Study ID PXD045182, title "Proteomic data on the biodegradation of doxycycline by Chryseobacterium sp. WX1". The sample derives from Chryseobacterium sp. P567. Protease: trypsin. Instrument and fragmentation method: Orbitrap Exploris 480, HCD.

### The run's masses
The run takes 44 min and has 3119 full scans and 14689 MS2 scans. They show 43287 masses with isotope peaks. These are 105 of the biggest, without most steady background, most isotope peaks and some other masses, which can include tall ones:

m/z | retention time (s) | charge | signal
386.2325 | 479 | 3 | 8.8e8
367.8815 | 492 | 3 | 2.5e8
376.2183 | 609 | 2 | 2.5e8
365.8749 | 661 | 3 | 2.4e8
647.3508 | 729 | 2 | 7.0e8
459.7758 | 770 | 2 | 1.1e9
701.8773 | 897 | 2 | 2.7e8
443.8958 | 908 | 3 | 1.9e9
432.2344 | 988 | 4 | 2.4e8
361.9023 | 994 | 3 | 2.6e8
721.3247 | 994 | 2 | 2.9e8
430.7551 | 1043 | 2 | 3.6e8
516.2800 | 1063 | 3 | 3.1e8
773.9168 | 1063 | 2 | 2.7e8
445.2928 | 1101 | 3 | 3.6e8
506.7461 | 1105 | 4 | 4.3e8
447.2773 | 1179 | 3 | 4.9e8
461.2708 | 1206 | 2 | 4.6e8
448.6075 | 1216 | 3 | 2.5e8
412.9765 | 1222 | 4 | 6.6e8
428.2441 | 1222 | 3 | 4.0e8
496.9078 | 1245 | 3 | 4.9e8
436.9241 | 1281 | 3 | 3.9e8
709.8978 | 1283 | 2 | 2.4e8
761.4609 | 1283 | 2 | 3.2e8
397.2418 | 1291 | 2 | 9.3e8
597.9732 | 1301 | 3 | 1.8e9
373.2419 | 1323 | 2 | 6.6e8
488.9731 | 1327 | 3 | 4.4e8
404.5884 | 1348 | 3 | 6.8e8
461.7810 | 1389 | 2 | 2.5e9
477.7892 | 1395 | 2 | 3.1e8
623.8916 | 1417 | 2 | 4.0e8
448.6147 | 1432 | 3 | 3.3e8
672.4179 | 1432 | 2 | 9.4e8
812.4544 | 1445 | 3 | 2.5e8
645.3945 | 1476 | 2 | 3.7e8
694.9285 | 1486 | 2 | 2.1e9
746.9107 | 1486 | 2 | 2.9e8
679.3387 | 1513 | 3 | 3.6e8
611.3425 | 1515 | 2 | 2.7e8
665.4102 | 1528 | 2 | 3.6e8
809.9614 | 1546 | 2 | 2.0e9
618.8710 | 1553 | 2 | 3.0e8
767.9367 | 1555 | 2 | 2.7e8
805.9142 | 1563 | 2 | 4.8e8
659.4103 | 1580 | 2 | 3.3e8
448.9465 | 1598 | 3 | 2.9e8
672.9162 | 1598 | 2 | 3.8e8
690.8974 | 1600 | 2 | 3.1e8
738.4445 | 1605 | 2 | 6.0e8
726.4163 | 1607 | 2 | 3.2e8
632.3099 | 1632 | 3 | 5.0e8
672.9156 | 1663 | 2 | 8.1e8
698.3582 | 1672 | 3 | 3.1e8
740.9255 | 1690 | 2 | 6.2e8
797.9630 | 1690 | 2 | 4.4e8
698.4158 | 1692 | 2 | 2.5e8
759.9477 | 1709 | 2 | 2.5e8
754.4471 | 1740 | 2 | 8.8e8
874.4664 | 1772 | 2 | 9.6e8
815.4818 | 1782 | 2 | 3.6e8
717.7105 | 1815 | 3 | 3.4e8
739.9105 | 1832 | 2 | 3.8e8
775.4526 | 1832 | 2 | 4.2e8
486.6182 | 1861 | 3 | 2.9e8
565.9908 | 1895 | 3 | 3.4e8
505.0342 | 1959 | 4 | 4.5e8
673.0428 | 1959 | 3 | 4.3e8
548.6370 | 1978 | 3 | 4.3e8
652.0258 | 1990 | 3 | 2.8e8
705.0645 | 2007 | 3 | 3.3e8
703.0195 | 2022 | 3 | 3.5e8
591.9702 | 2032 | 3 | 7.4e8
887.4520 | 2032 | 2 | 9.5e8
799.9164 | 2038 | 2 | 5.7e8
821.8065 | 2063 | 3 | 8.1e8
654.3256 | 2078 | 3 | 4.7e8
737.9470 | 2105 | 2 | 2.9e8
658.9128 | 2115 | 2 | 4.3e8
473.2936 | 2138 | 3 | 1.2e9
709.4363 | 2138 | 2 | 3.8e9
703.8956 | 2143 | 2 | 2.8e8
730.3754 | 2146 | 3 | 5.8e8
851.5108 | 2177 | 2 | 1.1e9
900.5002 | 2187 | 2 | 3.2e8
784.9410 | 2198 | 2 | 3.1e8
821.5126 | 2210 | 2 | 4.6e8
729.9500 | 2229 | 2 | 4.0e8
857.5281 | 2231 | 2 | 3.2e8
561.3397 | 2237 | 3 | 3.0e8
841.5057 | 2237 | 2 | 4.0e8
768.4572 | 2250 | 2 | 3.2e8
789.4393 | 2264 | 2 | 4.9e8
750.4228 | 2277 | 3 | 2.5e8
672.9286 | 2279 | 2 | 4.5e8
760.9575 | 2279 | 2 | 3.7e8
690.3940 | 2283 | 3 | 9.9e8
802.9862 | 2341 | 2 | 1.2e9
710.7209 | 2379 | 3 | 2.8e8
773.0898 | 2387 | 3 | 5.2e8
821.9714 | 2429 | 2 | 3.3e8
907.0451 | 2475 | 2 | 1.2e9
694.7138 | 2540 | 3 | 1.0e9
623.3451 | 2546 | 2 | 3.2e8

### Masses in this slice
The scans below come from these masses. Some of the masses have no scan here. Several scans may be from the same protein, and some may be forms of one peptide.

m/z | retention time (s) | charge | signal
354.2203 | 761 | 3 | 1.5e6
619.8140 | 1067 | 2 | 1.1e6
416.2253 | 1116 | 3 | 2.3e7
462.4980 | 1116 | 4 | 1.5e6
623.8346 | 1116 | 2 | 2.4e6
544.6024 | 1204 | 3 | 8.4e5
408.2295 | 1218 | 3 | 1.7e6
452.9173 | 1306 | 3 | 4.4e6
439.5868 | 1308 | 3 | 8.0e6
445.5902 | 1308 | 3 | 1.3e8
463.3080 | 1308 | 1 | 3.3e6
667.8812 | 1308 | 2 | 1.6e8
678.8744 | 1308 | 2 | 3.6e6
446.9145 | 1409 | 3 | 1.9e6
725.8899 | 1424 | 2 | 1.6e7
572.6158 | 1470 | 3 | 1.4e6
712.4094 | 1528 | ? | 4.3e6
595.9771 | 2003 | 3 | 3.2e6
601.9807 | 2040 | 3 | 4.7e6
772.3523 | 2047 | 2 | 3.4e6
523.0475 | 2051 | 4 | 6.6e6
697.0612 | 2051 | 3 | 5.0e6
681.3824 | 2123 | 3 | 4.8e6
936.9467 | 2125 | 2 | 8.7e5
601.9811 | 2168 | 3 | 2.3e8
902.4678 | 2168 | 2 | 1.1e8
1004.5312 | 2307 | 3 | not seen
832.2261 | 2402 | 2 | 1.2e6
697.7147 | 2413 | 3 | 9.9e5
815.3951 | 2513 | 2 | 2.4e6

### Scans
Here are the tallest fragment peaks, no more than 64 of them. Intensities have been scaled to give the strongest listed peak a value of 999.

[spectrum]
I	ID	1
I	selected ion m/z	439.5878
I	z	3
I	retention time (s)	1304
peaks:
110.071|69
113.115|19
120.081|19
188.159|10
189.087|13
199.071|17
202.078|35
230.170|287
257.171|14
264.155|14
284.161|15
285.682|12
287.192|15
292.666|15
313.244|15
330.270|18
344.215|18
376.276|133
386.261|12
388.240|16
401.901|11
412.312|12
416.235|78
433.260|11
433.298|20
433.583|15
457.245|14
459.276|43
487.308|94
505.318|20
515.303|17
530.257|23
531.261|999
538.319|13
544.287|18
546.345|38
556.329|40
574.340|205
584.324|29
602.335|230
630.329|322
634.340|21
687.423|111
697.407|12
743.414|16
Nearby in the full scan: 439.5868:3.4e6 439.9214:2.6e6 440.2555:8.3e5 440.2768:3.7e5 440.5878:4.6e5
Peak assignments: [(199.071, "int(S[-18.0106]E)"), (230.170, "whole tag"), (287.192, "b1"), (344.215, "y4++"), (376.276, "y1"), (388.240, "a2"), (416.235, "b2"), (433.583, "parent-H2O+++"), (487.308, "y2-H2O"), (505.318, "y2"), (531.261, "b3"), (556.329, "y3-H2O"), (574.340, "y3"), (602.335, "a4"), (630.329, "b4"), (687.423, "y4"), (743.414, "b5")]
Sequence: [+229.1629]-GEDVIS[-18.0106]EK[+229.1629] (80%); else [+229.1629]-GEDVISE[-18.0106]K[+229.1629] (5%)
Source protein: DNA-binding protein (AOB46_18945, A0A0N0ZV13, Chryseobacterium indologenes)

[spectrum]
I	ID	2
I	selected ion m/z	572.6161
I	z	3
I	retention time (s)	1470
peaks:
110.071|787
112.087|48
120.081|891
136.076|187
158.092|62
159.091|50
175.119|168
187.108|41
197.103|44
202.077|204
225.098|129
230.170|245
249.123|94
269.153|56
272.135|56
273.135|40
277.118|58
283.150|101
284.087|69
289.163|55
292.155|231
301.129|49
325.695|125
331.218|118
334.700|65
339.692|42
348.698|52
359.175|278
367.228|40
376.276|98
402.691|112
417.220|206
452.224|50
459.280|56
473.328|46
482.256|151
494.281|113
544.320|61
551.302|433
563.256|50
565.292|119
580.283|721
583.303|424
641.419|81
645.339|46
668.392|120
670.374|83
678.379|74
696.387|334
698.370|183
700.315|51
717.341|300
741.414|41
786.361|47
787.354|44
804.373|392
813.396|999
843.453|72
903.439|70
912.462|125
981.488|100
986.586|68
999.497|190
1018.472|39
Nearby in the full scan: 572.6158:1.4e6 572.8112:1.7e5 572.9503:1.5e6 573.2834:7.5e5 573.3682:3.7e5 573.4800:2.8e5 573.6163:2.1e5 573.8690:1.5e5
Peak assignments: [(110.071, "immonium H"), (112.087, "immonium R-NH3"), (120.081, "immonium F"), (136.076, "immonium Y"), (158.092, "y1-NH3"), (175.119, "y1"), (187.108, "int(VS)"), (197.103, "int(SH-CO)"), (225.098, "int(SH)"), (230.170, "whole tag"), (272.135, "y2-NH3"), (273.135, "int(HY-CO)"), (289.163, "y2"), (301.129, "int(HY)"), (331.218, "b1"), (359.175, "y5++"), (402.691, "y6++"), (417.220, "y3"), (452.224, "y7++"), (494.281, "b2"), (551.302, "b3"), (563.256, "y4-NH3"), (580.283, "y4"), (670.374, "a4"), (698.370, "b4"), (700.315, "y5-NH3"), (717.341, "y5"), (786.361, "y6-H2O"), (787.354, "y6-NH3"), (804.373, "y6"), (813.396, "b5"), (903.439, "y7"), (912.462, "b6"), (981.488, "b7-H2O"), (999.497, "b7"), (1018.472, "y8")]
Sequence: [+229.1629]-TYGFDVSHYQNR (99%)
Source protein: Glycoside hydrolase family 25 protein (EG352_11580, A0AAD1DVN3, Chryseobacterium indologenes)

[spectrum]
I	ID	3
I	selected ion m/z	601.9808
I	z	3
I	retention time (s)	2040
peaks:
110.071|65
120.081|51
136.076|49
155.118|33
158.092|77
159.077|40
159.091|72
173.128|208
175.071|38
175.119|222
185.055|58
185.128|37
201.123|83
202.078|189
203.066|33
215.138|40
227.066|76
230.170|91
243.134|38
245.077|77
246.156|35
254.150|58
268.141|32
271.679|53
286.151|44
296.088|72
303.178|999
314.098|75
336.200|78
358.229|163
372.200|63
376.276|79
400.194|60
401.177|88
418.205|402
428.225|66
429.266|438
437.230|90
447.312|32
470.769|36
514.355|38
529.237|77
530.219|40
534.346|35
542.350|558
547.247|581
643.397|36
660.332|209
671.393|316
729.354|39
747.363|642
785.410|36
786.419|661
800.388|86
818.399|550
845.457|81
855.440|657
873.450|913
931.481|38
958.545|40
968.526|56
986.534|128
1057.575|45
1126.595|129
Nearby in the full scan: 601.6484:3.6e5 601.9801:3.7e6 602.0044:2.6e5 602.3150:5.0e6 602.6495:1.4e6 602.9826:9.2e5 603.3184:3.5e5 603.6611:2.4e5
Peak assignments: [(158.092, "y1-NH3"), (159.077, "int(AS)"), (173.128, "int(SL-CO)"), (175.071, "int(DS-CO)"), (175.119, "y1"), (185.055, "int(DS-H2O)"), (185.128, "int(AL)"), (201.123, "int(SL)"), (203.066, "int(DS)"), (215.138, "int(LE-CO)"), (227.066, "int(ED-H2O)"), (230.170, "whole tag"), (243.134, "int(LE)"), (245.077, "int(ED)"), (246.156, "y2"), (286.151, "y3-NH3"), (303.178, "y3"), (358.229, "b1"), (400.194, "y4-H2O"), (401.177, "y4-NH3"), (418.205, "y4"), (429.266, "b2"), (514.355, "a3"), (529.237, "y5-H2O"), (530.219, "y5-NH3"), (542.350, "b3"), (547.247, "y5"), (643.397, "a4"), (660.332, "y6"), (671.393, "b4"), (729.354, "y7-H2O"), (747.363, "y7"), (786.419, "b5"), (800.388, "y8-H2O"), (818.399, "y8"), (845.457, "a6"), (855.440, "b6-H2O"), (873.450, "b6"), (931.481, "y9"), (958.545, "a7"), (968.526, "b7-H2O"), (986.534, "b7"), (1057.575, "b8"), (1126.595, "b9-H2O")]
Sequence: [+229.1629]-QALEDSLASIEN[+0.9840]GAR (99%)
Source protein: Cystathionine gamma-synthase (EG352_09805, A0AAD0YTK4, Chryseobacterium indologenes)

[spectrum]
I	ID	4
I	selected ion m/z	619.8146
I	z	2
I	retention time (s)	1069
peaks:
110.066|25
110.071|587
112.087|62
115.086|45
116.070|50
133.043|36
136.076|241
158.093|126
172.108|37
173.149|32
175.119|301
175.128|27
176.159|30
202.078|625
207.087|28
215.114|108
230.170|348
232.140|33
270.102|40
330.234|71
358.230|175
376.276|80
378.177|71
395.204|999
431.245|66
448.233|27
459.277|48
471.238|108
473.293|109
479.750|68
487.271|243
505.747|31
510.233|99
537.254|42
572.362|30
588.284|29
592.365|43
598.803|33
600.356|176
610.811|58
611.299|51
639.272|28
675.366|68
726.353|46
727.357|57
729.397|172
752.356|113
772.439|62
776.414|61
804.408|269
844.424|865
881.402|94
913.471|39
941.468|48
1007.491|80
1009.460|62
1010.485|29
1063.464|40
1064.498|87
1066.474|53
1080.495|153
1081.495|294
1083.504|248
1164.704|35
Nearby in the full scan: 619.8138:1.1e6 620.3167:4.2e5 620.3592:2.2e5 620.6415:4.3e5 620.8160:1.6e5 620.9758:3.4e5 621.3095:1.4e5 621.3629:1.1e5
Peak assignments: [(112.087, "immonium R-NH3"), (136.076, "immonium Y"), (158.093, "y1-NH3"), (175.119, "y1"), (215.114, "y2-NH3"), (230.170, "whole tag"), (232.140, "y2"), (330.234, "a1"), (358.230, "b1"), (378.177, "y3-NH3"), (395.204, "y3"), (459.277, "a2"), (487.271, "b2"), (510.233, "y4"), (572.362, "a3"), (600.356, "b3"), (610.811, "parent-H2O++"), (611.299, "parent-NH3++"), (639.272, "y5"), (729.397, "b4"), (752.356, "y6"), (844.424, "b5"), (881.402, "y7"), (1007.491, "b6")]
Sequence: [+229.1629]-QELEDYGR (99%)
Source protein: Urocanate hydratase (hutU, A0A411DMG6, Chryseobacterium indologenes)

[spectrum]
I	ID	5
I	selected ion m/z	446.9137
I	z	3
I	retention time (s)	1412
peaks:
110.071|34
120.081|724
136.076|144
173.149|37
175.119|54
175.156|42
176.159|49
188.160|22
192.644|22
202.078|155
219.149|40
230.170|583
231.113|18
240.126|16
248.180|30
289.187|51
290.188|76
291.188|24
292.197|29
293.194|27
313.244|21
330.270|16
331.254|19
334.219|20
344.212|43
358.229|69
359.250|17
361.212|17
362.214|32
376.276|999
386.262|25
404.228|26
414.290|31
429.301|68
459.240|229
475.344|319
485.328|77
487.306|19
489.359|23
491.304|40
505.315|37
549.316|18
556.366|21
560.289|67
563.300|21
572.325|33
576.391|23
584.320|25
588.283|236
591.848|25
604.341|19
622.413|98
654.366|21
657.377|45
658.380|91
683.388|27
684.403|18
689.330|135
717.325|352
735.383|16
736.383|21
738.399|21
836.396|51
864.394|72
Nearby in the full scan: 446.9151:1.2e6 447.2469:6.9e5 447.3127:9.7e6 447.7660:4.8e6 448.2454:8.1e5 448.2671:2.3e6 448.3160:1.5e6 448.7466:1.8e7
Peak assignments: [(120.081, "immonium F"), (230.170, "whole tag"), (344.212, "b1"), (359.250, "y1-NH3"), (376.276, "y1"), (459.240, "b2"), (475.344, "y2"), (560.289, "a3"), (588.283, "b3"), (622.413, "y3"), (689.330, "a4"), (717.325, "b4"), (836.396, "a5"), (864.394, "b5")]
Sequence: [+229.1629]-NDEEFVK[+229.1629] (85%)
Source protein: Bifunctional NAD pyrophosphatase/5'-nucleotidase (EU348_14820, A0A411DPU3, Chryseobacterium indologenes)

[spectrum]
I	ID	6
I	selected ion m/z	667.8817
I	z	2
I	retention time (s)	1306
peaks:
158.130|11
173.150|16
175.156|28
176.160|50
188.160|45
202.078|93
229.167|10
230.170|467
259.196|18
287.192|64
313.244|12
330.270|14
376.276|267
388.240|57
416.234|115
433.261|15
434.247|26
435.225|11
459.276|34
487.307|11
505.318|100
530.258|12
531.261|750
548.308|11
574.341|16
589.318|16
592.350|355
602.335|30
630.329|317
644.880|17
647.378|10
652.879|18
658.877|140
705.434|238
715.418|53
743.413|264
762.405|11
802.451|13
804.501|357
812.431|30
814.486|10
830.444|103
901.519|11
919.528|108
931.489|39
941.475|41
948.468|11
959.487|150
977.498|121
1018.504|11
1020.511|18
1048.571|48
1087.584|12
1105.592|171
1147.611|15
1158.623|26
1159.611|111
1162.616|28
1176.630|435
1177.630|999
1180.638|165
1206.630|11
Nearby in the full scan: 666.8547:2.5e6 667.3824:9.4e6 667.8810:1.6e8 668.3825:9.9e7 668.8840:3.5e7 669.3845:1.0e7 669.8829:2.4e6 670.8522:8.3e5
Peak assignments: [(230.170, "whole tag"), (259.196, "a1"), (287.192, "b1"), (376.276, "y1"), (388.240, "a2"), (416.234, "b2"), (487.307, "y2-H2O"), (505.318, "y2"), (531.261, "b3"), (574.341, "y3-H2O"), (592.350, "y3"), (602.335, "a4"), (630.329, "b4"), (658.877, "parent-H2O++"), (705.434, "y4"), (715.418, "a5"), (743.413, "b5"), (802.451, "a6"), (804.501, "y5"), (812.431, "b6-H2O"), (830.444, "b6"), (901.519, "y6-H2O"), (919.528, "y6"), (931.489, "a7"), (941.475, "b7-H2O"), (959.487, "b7"), (1048.571, "y7")]
Sequence: [+229.1629]-GEDVISEK[+229.1629] (99%)
Source protein: DNA-binding protein (AOB46_18945, A0A0N0ZV13, Chryseobacterium indologenes)

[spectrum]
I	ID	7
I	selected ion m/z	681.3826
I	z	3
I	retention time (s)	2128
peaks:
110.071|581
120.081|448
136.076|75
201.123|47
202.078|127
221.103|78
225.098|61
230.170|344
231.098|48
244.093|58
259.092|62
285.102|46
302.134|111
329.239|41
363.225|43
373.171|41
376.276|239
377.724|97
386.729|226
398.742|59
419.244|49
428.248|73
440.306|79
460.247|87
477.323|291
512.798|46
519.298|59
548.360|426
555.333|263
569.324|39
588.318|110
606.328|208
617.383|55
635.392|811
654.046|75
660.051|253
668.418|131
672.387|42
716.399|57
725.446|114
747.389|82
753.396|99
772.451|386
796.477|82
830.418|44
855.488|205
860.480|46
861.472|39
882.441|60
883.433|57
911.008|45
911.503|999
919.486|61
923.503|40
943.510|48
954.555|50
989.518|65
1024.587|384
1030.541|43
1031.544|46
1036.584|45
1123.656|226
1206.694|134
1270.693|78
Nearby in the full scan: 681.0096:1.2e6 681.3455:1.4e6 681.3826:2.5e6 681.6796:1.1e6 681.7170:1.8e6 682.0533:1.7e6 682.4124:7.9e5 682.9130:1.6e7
Peak assignments: [(110.071, "immonium H"), (225.098, "int(HS)"), (230.170, "whole tag"), (244.093, "int(GAD)"), (285.102, "int(M[+15.9949]H)"), (376.276, "y1"), (377.724, "y5-H2O++"), (386.729, "y5++"), (428.248, "y6-CH4SO++"), (440.306, "b2"), (460.247, "y6++"), (477.323, "y2"), (548.360, "y3"), (555.333, "b3"), (617.383, "y4-H2O"), (635.392, "y4"), (660.051, "parent-CH4SO+++"), (668.418, "b4"), (725.446, "b5"), (772.451, "y5"), (796.477, "b6"), (855.488, "y6-CH4SO"), (911.503, "b7"), (919.486, "y6"), (954.555, "y7-CH4SO"), (1024.587, "b8"), (1123.656, "b9"), (1206.694, "b10-CH4SO"), (1270.693, "b10")]
Sequence: [+229.1629]-PIDLGADIVM[+15.9949]HSATK[+229.1629] (99%)
Source protein: Cystathionine gamma-synthase (EG352_09805, A0AAD0YTK4, Chryseobacterium indologenes)

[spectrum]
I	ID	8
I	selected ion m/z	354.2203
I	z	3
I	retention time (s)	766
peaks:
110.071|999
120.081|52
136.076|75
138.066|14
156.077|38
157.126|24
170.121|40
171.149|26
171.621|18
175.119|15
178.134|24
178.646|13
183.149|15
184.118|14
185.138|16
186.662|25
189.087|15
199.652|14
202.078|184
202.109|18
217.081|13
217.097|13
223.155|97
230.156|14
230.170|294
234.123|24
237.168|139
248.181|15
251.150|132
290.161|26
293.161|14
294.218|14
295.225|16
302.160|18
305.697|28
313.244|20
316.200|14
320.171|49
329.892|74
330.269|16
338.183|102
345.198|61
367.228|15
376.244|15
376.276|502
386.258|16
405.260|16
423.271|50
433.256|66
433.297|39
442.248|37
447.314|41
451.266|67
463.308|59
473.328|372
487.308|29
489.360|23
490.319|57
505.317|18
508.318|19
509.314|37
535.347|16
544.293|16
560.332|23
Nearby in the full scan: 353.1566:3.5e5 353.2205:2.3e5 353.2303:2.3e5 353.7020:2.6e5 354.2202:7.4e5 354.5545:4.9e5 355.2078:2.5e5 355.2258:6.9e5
Peak assignments: [(110.071, "immonium H"), (223.155, "a2"), (230.170, "whole tag"), (237.168, "y2++"), (251.150, "b2"), (305.697, "y3++"), (320.171, "b3-H2O"), (338.183, "b3"), (376.276, "y1"), (423.271, "a4"), (433.256, "b4-H2O"), (451.266, "b4"), (473.328, "y2")]
Sequence: HLSLHPK[+229.1629] (95%)
Source protein: tRNA-specific adenosine deaminase (tadA, A0A0N0ZV32, Chryseobacterium indologenes)

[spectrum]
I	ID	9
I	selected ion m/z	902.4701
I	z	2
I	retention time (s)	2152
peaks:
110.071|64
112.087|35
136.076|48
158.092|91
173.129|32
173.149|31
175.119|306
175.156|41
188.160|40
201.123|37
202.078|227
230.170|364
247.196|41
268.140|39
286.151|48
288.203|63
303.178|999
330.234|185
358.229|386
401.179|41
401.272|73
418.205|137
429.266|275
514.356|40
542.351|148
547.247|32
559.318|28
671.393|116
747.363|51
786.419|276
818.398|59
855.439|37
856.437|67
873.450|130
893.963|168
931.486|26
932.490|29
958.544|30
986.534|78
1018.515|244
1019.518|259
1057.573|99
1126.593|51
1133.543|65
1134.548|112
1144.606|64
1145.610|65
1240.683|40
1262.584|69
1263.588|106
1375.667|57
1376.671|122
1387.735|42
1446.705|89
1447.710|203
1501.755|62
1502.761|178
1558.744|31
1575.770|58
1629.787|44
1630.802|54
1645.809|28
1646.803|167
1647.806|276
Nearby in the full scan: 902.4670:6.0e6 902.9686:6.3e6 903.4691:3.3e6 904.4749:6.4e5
The same neutral mass as scan 3, at another charge, but 2 min later. Recurring here: scan 3's b8, y1, y3, y4, y5, y7, y8 and y9.
Peak assignments: [(112.087, "immonium R-NH3"), (158.092, "y1-NH3"), (173.129, "int(SL-CO)"), (175.119, "y1"), (201.123, "int(SL)"), (230.170, "whole tag"), (286.151, "y3-NH3"), (303.178, "y3"), (330.234, "a1"), (358.229, "b1"), (401.179, "y4-NH3"), (401.272, "a2"), (418.205, "y4"), (429.266, "b2"), (514.356, "a3"), (542.351, "b3"), (547.247, "y5"), (671.393, "b4"), (747.363, "y7"), (786.419, "b5"), (818.398, "y8"), (855.439, "b6-H2O"), (873.450, "b6"), (931.486, "y9"), (932.490, "y9 iso1"), (958.544, "a7"), (986.534, "b7"), (1018.515, "y10"), (1019.518, "y10 iso1"), (1057.573, "b8"), (1126.593, "b9-H2O"), (1133.543, "y11"), (1144.606, "b9"), (1145.610, "b9 iso1"), (1262.584, "y12"), (1263.588, "y12 iso1"), (1375.667, "y13"), (1446.705, "y14"), (1501.755, "b12")]
Sequence: [+229.1629]-QALEDSLASIEN[+0.9840]GAR (99%)
Source protein: Cystathionine gamma-synthase (EG352_09805, A0AAD0YTK4, Chryseobacterium indologenes)

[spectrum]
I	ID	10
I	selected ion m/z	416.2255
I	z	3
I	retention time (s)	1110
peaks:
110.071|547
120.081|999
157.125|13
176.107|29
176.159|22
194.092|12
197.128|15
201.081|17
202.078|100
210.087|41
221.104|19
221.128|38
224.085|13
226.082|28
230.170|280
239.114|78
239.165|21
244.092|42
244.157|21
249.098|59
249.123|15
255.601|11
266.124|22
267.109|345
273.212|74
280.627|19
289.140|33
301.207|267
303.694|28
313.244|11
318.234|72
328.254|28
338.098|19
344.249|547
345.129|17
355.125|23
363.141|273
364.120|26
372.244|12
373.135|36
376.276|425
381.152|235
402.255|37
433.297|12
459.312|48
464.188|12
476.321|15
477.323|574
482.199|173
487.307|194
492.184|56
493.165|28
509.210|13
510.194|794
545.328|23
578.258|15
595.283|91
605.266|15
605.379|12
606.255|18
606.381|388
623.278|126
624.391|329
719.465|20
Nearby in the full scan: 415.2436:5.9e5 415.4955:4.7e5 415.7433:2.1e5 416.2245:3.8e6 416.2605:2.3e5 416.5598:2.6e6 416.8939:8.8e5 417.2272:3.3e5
Peak assignments: [(110.071, "immonium H"), (120.081, "immonium F"), (221.128, "int(FT-CO)"), (226.082, "int(EN-H2O)"), (230.170, "whole tag"), (239.114, "a2"), (239.165, "y2++"), (244.092, "int(EN)"), (249.098, "b2-H2O"), (249.123, "int(FT)"), (255.601, "b4++"), (267.109, "b2"), (303.694, "y3-H2O++"), (355.125, "int(ENE-H2O)"), (363.141, "b3-H2O"), (373.135, "int(ENE)"), (376.276, "y1"), (381.152, "b3"), (459.312, "y2-H2O"), (477.323, "y2"), (482.199, "a4"), (492.184, "b4-H2O"), (493.165, "b4-NH3"), (510.194, "b4"), (595.283, "a5"), (605.266, "b5-H2O"), (606.255, "b5-NH3"), (606.381, "y3-H2O"), (623.278, "b5"), (624.391, "y3"), (719.465, "y4-H2O")]
Sequence: HENEIFTK[+229.1629] (99%)
Source protein: DNA-binding protein (AOB46_18945, A0A0N0ZV13, Chryseobacterium indologenes)

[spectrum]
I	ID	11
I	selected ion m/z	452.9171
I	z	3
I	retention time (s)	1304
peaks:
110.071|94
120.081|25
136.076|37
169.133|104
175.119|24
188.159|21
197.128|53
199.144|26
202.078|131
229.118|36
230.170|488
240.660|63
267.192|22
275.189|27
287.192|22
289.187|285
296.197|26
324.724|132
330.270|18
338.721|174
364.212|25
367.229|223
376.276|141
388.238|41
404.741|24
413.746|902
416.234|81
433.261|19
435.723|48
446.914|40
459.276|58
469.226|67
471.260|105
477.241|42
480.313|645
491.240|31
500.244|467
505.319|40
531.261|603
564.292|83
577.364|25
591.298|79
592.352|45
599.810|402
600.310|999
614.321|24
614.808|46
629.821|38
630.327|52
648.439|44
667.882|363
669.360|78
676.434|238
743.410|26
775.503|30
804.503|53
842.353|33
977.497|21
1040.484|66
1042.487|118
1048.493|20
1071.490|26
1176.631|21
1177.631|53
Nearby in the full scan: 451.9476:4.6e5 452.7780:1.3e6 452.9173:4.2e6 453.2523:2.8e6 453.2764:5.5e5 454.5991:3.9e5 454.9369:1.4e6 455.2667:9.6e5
Relative to scan 6, this peptide measures about 21.98 Da heavier. The peaks in common include scan 6's b1, b2, b3, b4, b5 and y1.
Peak assignments: [(230.170, "whole tag"), (287.192, "b1"), (364.212, "y4++"), (376.276, "y1"), (388.238, "a2"), (404.741, "y5-H2O++"), (413.746, "y5++"), (416.234, "b2"), (446.914, "parent-H2O+++"), (471.260, "y6++"), (531.261, "b3"), (630.327, "b4"), (743.410, "b5")]
Sequence: [+229.1629]-GEDVISEK[+229.1629] + a sodium ion in place of a proton (+21.982 Da) (site open) (90%)
Source protein: DNA-binding protein (AOB46_18945, A0A0N0ZV13, Chryseobacterium indologenes)

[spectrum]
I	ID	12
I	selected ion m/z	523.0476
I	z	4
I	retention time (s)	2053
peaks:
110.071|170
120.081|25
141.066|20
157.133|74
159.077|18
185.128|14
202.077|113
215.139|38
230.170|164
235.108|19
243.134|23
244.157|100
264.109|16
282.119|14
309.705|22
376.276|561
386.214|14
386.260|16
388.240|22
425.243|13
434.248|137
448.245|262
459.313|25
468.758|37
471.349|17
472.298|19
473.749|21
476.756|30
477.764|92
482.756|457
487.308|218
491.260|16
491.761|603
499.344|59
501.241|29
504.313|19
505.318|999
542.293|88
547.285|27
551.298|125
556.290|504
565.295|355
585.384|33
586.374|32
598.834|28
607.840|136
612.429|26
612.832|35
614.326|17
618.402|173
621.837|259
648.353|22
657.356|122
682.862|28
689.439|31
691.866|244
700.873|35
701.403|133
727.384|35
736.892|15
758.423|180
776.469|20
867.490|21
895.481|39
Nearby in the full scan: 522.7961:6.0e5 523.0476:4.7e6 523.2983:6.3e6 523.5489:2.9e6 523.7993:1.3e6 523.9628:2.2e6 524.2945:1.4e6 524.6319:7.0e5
Peak assignments: [(110.071, "immonium H"), (120.081, "immonium F"), (141.066, "int(AS-H2O)"), (157.133, "int(IA-CO)"), (159.077, "int(AS)"), (185.128, "int(IA)"), (215.139, "int(IE-CO)"), (230.170, "whole tag"), (235.108, "int(SF)"), (243.134, "int(IE)"), (244.157, "y2-H2O++"), (264.109, "int(GHS-H2O)"), (282.119, "int(GHS)"), (309.705, "y3++"), (376.276, "y1"), (388.240, "b2"), (448.245, "b7++"), (459.313, "a3"), (482.756, "b8-H2O++"), (487.308, "b3"), (491.761, "b8++"), (505.318, "y2"), (556.290, "b9-H2O++"), (565.295, "b9++"), (586.374, "b4"), (612.832, "b10-H2O++"), (618.402, "y3"), (621.837, "b10++"), (648.353, "b11-H2O++"), (657.356, "b11++"), (689.439, "y4"), (691.866, "b12-H2O++"), (700.873, "b12++"), (701.403, "b5"), (727.384, "b13-H2O++"), (758.423, "b6"), (776.469, "y5"), (867.490, "a7"), (895.481, "b7")]
Sequence: [+229.1629]-GTVVDGHSFIASAIEK[+229.1629] (99%)
Source protein: UDP-N-acetylmuramoyl-L-alanyl-D-glutamate--2,6-diaminopimelate ligase (murE, A0A411DSB2, Chryseobacterium indologenes)

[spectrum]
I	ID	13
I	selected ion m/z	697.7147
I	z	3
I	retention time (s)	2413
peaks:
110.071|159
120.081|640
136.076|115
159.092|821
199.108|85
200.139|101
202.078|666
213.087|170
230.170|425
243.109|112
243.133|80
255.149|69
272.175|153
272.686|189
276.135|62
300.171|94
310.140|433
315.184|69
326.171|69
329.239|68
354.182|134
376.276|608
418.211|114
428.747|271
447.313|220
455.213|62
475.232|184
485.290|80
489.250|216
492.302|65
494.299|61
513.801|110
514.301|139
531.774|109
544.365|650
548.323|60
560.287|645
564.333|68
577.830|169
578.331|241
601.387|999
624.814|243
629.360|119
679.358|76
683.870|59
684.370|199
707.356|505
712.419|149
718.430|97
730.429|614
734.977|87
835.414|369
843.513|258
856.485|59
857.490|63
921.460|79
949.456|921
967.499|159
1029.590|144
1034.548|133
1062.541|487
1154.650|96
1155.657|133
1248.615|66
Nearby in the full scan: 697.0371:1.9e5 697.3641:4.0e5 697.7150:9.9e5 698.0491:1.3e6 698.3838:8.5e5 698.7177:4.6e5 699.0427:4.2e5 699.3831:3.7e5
Peak assignments: [(120.081, "immonium F"), (159.092, "immonium W"), (230.170, "whole tag"), (243.109, "int(QN)"), (243.133, "int(LE)"), (272.175, "int(IW-CO)"), (272.686, "y3++"), (276.135, "int(FQ)"), (300.171, "int(IW)"), (376.276, "y1"), (447.313, "y2"), (489.250, "b3"), (544.365, "y3"), (560.287, "b4"), (601.387, "y4"), (679.358, "a5"), (707.356, "b5"), (712.419, "y5-H2O"), (730.429, "y5"), (835.414, "b6"), (843.513, "y6"), (921.460, "a7"), (949.456, "b7"), (1029.590, "y7"), (1034.548, "a8"), (1062.541, "b8"), (1248.615, "b9")]
Sequence: [+229.1629]-SGDAFQNIWLEGPAK[+229.1629] (99%)
Source protein: Diaminopimelate epimerase (dapF, A0A411DM98, Chryseobacterium indologenes)

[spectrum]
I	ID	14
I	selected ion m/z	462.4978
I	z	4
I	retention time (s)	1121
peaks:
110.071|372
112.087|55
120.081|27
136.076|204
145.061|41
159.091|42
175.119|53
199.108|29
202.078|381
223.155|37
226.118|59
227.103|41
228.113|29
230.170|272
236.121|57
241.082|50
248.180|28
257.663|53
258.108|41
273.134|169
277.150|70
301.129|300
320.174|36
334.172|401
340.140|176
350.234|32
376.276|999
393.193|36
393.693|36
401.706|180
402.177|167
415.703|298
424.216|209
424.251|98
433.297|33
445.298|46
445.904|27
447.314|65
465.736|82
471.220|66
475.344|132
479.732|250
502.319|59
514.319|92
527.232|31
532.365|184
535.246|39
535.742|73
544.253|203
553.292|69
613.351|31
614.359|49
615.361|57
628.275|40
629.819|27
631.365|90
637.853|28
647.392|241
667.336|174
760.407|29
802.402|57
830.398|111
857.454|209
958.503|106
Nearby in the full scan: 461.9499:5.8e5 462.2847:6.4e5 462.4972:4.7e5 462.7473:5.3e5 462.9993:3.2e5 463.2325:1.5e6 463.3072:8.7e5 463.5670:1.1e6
Peak assignments: [(110.071, "immonium H"), (136.076, "immonium Y"), (230.170, "whole tag"), (258.108, "int(QE)"), (277.150, "b3++"), (334.172, "b4++"), (376.276, "y1"), (415.703, "b5++"), (424.251, "b2"), (471.220, "b6-NH3++"), (475.344, "y2"), (479.732, "b6++"), (532.365, "y3"), (535.246, "b7-H2O++"), (535.742, "b7-NH3++"), (544.253, "b7++"), (553.292, "b3"), (647.392, "y4"), (667.336, "b4"), (802.402, "a5"), (830.398, "b5")]
Sequence: [+229.1629]-GHENYQEIN[+0.9840]GVK[+229.1629] (90%)
Source protein: UDP-N-acetylmuramoyl-L-alanyl-D-glutamate--2,6-diaminopimelate ligase (murE, A0A411DSB2, Chryseobacterium indologenes)

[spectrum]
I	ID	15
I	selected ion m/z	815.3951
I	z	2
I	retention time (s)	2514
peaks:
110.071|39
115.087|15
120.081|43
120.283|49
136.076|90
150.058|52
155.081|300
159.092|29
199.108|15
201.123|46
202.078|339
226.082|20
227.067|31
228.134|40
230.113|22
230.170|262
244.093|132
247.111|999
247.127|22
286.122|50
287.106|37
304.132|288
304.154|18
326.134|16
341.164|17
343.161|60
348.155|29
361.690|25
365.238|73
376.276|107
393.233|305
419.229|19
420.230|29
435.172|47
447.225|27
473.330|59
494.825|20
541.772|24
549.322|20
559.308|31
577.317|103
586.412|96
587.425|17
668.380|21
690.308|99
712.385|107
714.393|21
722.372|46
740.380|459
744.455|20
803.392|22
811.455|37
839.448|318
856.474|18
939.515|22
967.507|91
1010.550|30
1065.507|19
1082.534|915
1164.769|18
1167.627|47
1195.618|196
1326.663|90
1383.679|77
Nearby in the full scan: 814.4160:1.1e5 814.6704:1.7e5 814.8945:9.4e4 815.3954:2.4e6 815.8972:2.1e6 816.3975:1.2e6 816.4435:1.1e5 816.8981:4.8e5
Peak assignments: [(136.076, "immonium Y"), (150.058, "y1"), (155.081, "int(GP)"), (228.134, "int(VQ)"), (230.170, "whole tag"), (244.093, "int(QD)"), (247.111, "y2"), (286.122, "y3-H2O"), (304.132, "y3"), (343.161, "int(VQD)"), (348.155, "int(PSY)"), (365.238, "a1"), (393.233, "b1"), (435.172, "y4"), (447.225, "int(PSYV)"), (549.322, "a3"), (559.308, "b3-H2O"), (577.317, "b3"), (690.308, "int(PSYVQD)"), (712.385, "a4"), (722.372, "b4-H2O"), (740.380, "b4"), (811.455, "a5"), (839.448, "b5"), (939.515, "a6"), (967.507, "b6"), (1065.507, "b7-NH3"), (1082.534, "b7"), (1167.627, "a8"), (1195.618, "b8"), (1326.663, "b9"), (1383.679, "b10")]
Sequence: [+229.1629]-YPSYVQDIMGPM (99%)
Source protein: Urocanate hydratase (hutU, A0A411DMG6, Chryseobacterium indologenes)

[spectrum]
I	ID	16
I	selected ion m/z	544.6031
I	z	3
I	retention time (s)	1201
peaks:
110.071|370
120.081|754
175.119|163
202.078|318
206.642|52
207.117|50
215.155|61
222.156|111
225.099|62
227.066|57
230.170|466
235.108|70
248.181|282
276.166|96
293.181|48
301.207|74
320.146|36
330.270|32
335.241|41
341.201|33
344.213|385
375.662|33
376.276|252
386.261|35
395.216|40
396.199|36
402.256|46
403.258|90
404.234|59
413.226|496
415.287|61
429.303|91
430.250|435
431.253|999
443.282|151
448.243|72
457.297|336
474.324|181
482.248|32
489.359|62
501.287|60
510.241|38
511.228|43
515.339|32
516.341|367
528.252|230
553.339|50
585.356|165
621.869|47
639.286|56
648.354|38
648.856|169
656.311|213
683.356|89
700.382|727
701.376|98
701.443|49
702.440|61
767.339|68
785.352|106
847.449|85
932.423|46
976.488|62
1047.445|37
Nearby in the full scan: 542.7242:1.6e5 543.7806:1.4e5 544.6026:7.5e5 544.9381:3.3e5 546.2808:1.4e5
Peak assignments: [(110.071, "immonium H"), (120.081, "immonium F"), (175.119, "y1"), (207.117, "y3++"), (230.170, "whole tag"), (276.166, "y2"), (320.146, "y5-NH3++"), (344.213, "b1"), (395.216, "y3-H2O"), (396.199, "y3-NH3"), (413.226, "y3"), (429.303, "a2"), (457.297, "b2"), (510.241, "y4-H2O"), (511.228, "y4-NH3"), (528.252, "y4"), (585.356, "b3"), (639.286, "y5-NH3"), (656.311, "y5"), (683.356, "b4-NH3"), (700.382, "b4"), (767.339, "y6-H2O"), (785.352, "y6"), (847.449, "b5"), (932.423, "y7"), (976.488, "b6"), (1047.445, "y8")]
Sequence: [+229.1629]-NIQDFEQN[+0.9840]HTR (99%)
Source protein: Bifunctional chorismate mutase/prephenate dehydratase (AOB46_05495, A0A0N0ZWS3, Chryseobacterium indologenes)

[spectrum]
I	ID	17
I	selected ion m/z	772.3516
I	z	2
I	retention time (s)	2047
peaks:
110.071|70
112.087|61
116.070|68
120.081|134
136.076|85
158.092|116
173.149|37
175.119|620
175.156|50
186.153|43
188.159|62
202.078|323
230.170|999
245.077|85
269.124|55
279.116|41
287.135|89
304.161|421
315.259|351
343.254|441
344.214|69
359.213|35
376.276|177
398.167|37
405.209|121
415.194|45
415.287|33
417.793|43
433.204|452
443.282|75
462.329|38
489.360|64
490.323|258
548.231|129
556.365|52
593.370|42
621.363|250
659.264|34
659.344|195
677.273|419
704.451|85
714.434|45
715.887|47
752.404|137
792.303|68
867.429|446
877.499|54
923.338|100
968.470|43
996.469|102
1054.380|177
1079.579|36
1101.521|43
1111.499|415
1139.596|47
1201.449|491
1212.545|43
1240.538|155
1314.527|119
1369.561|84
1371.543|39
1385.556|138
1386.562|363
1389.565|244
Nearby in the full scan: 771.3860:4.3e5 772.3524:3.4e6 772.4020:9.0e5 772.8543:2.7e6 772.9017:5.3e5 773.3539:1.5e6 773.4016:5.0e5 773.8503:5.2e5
Peak assignments: [(112.087, "immonium R-NH3"), (120.081, "immonium F"), (158.092, "y1-NH3"), (175.119, "y1"), (230.170, "whole tag"), (245.077, "int(DE)"), (279.116, "int(FM)"), (287.135, "y2-NH3"), (304.161, "y2"), (315.259, "a1"), (343.254, "b1"), (415.194, "y3-H2O"), (433.204, "y3"), (462.329, "a2"), (490.323, "b2"), (548.231, "y4"), (593.370, "a3"), (621.363, "b3"), (659.264, "y5-H2O"), (677.273, "y5"), (752.404, "b4"), (792.303, "y6"), (867.429, "b5"), (923.338, "y7"), (996.469, "b6"), (1054.380, "y8"), (1111.499, "b7"), (1201.449, "y9"), (1212.545, "a8"), (1240.538, "b8")]
Sequence: [+229.1629]-IFMMDEDEER (99%)
Source protein: Crp/Fnr family transcriptional regulator (EU348_07135, A0A411DKV0, Chryseobacterium indologenes)

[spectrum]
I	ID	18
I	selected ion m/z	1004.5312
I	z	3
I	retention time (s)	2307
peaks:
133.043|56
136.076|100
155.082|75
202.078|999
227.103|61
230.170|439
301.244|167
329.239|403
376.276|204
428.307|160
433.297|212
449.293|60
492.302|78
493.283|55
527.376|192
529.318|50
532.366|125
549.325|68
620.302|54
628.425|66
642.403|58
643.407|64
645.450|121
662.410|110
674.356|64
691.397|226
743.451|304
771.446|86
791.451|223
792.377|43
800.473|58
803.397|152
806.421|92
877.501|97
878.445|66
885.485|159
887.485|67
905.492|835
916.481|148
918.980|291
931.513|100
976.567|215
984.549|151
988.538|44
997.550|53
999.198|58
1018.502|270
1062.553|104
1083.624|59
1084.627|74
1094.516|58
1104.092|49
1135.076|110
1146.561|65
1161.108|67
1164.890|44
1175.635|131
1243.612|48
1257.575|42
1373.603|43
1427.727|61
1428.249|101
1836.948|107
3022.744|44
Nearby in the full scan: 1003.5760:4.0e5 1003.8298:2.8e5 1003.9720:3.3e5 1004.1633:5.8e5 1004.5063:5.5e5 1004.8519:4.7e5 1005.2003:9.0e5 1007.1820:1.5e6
Peak assignments: [(136.076, "immonium Y"), (230.170, "whole tag"), (301.244, "a1"), (329.239, "b1"), (376.276, "y1"), (428.307, "b2"), (527.376, "b3"), (628.425, "b4"), (691.397, "y3"), (743.451, "b5"), (800.473, "b6"), (806.421, "y4"), (918.980, "y11++"), (931.513, "b7"), (988.538, "b14-H2O++"), (997.550, "b14++"), (1018.502, "y6"), (1062.553, "b8"), (1135.076, "y15++"), (1161.108, "b17++"), (1175.635, "b9"), (1836.948, "y11")]
Sequence: [+229.1629]-VVVTN[+0.9840]GMMIPNYSK[+229.1629]PDDWEK[+229.1629] (99%)
Source protein: Urocanate hydratase (hutU, A0A411DMG6, Chryseobacterium indologenes)

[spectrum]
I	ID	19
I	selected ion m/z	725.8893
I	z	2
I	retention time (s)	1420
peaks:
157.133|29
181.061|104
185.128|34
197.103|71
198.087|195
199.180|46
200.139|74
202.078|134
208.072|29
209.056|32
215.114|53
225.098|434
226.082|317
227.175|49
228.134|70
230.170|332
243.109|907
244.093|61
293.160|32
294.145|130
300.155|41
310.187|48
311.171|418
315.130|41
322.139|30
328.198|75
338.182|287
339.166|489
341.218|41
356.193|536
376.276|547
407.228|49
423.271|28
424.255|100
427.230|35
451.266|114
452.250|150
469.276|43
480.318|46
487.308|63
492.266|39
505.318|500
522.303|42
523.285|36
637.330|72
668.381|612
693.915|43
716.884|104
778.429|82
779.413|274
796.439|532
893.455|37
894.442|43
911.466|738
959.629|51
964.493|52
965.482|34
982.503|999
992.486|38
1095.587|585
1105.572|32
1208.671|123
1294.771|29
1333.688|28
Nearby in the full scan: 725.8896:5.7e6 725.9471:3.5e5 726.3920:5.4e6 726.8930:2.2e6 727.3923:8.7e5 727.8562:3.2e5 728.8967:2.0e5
Peak assignments: [(157.133, "int(LA-CO)"), (185.128, "int(LA)"), (199.180, "int(IL-CO)"), (200.139, "int(NI-CO)"), (215.114, "a2"), (225.098, "b2-H2O"), (226.082, "b2-NH3"), (227.175, "int(IL)"), (228.134, "int(NI)"), (230.170, "whole tag"), (243.109, "b2"), (244.093, "int(DQ)"), (300.155, "int(LAD)"), (315.130, "int(ADQ)"), (328.198, "a3"), (338.182, "b3-H2O"), (339.166, "b3-NH3"), (341.218, "int(NIL)"), (356.193, "b3"), (376.276, "y1"), (451.266, "b4-H2O"), (452.250, "b4-NH3"), (469.276, "b4"), (487.308, "y2-H2O"), (505.318, "y2"), (522.303, "b5-H2O"), (523.285, "b5-NH3"), (637.330, "b6-H2O"), (668.381, "y3"), (716.884, "parent-H2O++"), (778.429, "y4-H2O"), (779.413, "y4-NH3"), (796.439, "y4"), (893.455, "y5-H2O"), (894.442, "y5-NH3"), (911.466, "y5"), (964.493, "y6-H2O"), (965.482, "y6-NH3"), (982.503, "y6"), (1095.587, "y7"), (1208.671, "y8")]
Sequence: QNILADQYEK[+229.1629] (99%)
Source protein: DUF4294 domain-containing protein (EU348_21200, A0A411DTA9, Chryseobacterium indologenes)

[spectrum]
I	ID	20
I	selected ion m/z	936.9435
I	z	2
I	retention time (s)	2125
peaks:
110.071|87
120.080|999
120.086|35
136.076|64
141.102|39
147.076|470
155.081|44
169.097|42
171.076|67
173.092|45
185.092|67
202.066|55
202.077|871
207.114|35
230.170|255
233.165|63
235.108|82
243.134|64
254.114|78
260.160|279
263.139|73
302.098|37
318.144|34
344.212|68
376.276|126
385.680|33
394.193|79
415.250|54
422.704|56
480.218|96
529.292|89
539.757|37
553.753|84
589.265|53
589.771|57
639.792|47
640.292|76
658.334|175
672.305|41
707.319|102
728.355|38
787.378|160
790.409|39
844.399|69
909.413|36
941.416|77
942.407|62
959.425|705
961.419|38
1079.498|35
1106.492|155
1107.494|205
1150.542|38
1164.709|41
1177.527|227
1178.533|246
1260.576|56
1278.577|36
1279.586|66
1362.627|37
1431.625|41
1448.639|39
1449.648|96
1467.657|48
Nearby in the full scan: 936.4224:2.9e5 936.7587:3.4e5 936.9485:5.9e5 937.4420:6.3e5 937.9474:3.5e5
Peak assignments: [(120.080, "immonium F"), (147.076, "y1"), (155.081, "int(AT-H2O)"), (173.092, "int(AT)"), (207.114, "int(SF-CO)"), (230.170, "whole tag"), (235.108, "int(SF)"), (243.134, "y2-NH3"), (260.160, "y2"), (302.098, "int(EGD)"), (344.212, "b1"), (415.250, "b2"), (529.292, "b3"), (658.334, "b4"), (787.378, "b5"), (844.399, "b6"), (941.416, "b7-H2O"), (942.407, "b7-NH3"), (959.425, "b7"), (1106.492, "b8"), (1107.494, "b8 iso1"), (1177.527, "b9"), (1178.533, "b9 iso1"), (1260.576, "b10-H2O"), (1278.577, "b10"), (1448.639, "b12-H2O")]
Sequence: [+229.1629]-NANEEGDFATTSFLQ (99%)
Source protein: Ferritin (EG352_17660, A0AAD1DX14, Chryseobacterium indologenes)

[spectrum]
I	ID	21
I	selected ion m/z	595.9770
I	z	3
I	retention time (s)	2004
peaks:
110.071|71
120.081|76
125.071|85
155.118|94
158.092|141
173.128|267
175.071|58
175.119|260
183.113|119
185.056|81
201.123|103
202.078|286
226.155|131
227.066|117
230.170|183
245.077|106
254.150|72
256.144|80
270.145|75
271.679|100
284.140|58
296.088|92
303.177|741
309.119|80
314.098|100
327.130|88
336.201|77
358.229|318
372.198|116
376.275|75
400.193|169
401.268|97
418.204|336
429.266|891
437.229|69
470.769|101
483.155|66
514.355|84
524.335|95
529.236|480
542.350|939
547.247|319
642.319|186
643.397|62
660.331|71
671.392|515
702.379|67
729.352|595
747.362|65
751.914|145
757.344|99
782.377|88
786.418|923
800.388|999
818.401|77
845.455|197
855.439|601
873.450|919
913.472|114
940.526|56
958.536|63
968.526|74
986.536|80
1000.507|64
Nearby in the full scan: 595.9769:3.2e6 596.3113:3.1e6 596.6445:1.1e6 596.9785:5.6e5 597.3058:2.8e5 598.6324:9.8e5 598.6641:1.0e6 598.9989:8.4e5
Relative to scan 3, this peptide measures about 18.01 Da lighter. Recurring here: scan 3's b2, b3, b4, b5, b6, b7, y1 and y3. Shifted by that mass: that scan's y4 to 400.193, y5 to 529.236, y6 to 642.319, y7 to 729.352, y8 to 800.388.
Peak assignments: [(158.092, "y1-NH3"), (173.128, "int(SL-CO)"), (175.119, "y1"), (183.113, "int(SL-H2O)"), (201.123, "int(SL)"), (227.066, "int(EN[-17.0265])"), (230.170, "whole tag"), (245.077, "int(ED)"), (303.177, "y3"), (358.229, "b1"), (400.193, "y4"), (401.268, "a2"), (429.266, "b2"), (514.355, "a3"), (524.335, "b3-H2O"), (529.236, "y5"), (542.350, "b3"), (642.319, "y6"), (643.397, "a4"), (671.392, "b4"), (729.352, "y7"), (782.377, "y8-H2O"), (786.418, "b5"), (800.388, "y8"), (845.455, "a6"), (855.439, "b6-H2O"), (873.450, "b6"), (913.472, "y9"), (958.536, "a7"), (968.526, "b7-H2O"), (986.536, "b7"), (1000.507, "y10")]
Sequence: [+229.1629]-QALEDSLASIEN[-17.0265]GAR (75%)
Source protein: Cystathionine gamma-synthase (EG352_09805, A0AAD0YTK4, Chryseobacterium indologenes), if the peptide is right

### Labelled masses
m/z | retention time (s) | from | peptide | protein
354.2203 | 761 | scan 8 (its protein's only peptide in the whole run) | HLSLHPK[+229.1629] | tadA (rests on one peptide)
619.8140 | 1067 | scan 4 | [+229.1629]-QELEDYGR | hutU
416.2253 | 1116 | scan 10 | HENEIFTK[+229.1629] | DNA-binding protein (A0A0N0ZV13)
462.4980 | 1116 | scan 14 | [+229.1629]-GHENYQEIN[+0.9840]GVK[+229.1629] | murE
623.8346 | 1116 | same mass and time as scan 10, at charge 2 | HENEIFTK[+229.1629] | DNA-binding protein (A0A0N0ZV13)
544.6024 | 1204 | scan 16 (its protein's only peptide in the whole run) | [+229.1629]-NIQDFEQN[+0.9840]HTR | Bifunctional chorismate mutase/prephenate dehydratase (A0A0N0ZWS3) (rests on one peptide)
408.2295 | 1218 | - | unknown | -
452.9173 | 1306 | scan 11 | [+229.1629]-GEDVISEK[+229.1629] and a sodium ion in place of a proton (+21.982 Da), position not fixed by the fragments | DNA-binding protein (A0A0N0ZV13)
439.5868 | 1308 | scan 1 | [+229.1629]-GEDVIS[-18.0106]EK[+229.1629] (site uncertain) | DNA-binding protein (A0A0N0ZV13)
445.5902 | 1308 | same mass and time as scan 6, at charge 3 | [+229.1629]-GEDVISEK[+229.1629] | DNA-binding protein (A0A0N0ZV13)
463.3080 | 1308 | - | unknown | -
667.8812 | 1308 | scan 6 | [+229.1629]-GEDVISEK[+229.1629] | DNA-binding protein (A0A0N0ZV13)
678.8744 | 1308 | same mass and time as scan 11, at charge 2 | [+229.1629]-GEDVISEK[+229.1629] and a sodium ion in place of a proton (+21.982 Da), position not fixed by the fragments | DNA-binding protein (A0A0N0ZV13)
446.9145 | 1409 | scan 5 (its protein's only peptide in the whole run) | [+229.1629]-NDEEFVK[+229.1629] | Bifunctional NAD pyrophosphatase/5'-nucleotidase (A0A411DPU3) (rests on one peptide)
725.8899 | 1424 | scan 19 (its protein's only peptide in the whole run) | QNILADQYEK[+229.1629] | DUF4294 domain-containing protein (A0A411DTA9) (rests on one peptide)
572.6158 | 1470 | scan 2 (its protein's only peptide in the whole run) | [+229.1629]-TYGFDVSHYQNR | Glycoside hydrolase family 25 protein (A0AAD1DVN3) (rests on one peptide)
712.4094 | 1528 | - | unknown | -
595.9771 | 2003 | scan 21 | [+229.1629]-QALEDSLASIEN[-17.0265]GAR (uncertain) | Cystathionine gamma-synthase (A0AAD0YTK4), if the peptide is right
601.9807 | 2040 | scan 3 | [+229.1629]-QALEDSLASIEN[+0.9840]GAR | Cystathionine gamma-synthase (A0AAD0YTK4)
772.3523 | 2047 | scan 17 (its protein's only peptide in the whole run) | [+229.1629]-IFMMDEDEER | Crp/Fnr family transcriptional regulator (A0A411DKV0) (rests on one peptide)
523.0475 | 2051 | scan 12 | [+229.1629]-GTVVDGHSFIASAIEK[+229.1629] | murE
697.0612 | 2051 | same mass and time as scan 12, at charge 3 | [+229.1629]-GTVVDGHSFIASAIEK[+229.1629] | murE
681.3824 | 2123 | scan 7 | [+229.1629]-PIDLGADIVM[+15.9949]HSATK[+229.1629] | Cystathionine gamma-synthase (A0AAD0YTK4)
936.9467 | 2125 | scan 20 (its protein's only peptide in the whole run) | [+229.1629]-NANEEGDFATTSFLQ | Ferritin (A0AAD1DX14) (rests on one peptide)
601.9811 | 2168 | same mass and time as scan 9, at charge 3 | [+229.1629]-QALEDSLASIEN[+0.9840]GAR | Cystathionine gamma-synthase (A0AAD0YTK4)
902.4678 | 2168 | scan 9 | [+229.1629]-QALEDSLASIEN[+0.9840]GAR | Cystathionine gamma-synthase (A0AAD0YTK4)
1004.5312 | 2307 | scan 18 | [+229.1629]-VVVTN[+0.9840]GMMIPNYSK[+229.1629]PDDWEK[+229.1629] | hutU
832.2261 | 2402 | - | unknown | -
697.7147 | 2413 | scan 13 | [+229.1629]-SGDAFQNIWLEGPAK[+229.1629] | dapF
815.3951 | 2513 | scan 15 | [+229.1629]-YPSYVQDIMGPM | hutU

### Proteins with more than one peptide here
- Scans 1, 6, 10 and 11: 2 peptides of DNA-binding protein (AOB46_18945, A0A0N0ZV13, Chryseobacterium indologenes). These scans cover residues 8-15 and 86-93 of its 111 residues.
- Scans 3, 7 and 9: 2 peptides of Cystathionine gamma-synthase (EG352_09805, A0AAD0YTK4, Chryseobacterium indologenes). These scans cover residues 53-67 and 181-195 of its 379 residues. Scan 21 may belong here too.
- Scans 4, 15 and 18: 3 peptides of Urocanate hydratase (hutU, A0A411DMG6, Chryseobacterium indologenes). These scans cover residues 65-72, 173-192 and 423-434 of its 661 residues.
- Scans 12 and 14: 2 peptides of UDP-N-acetylmuramoyl-L-alanyl-D-glutamate--2,6-diaminopimelate ligase (murE, A0A411DSB2, Chryseobacterium indologenes). These scans cover residues 44-59 and 457-468 of its 486 residues.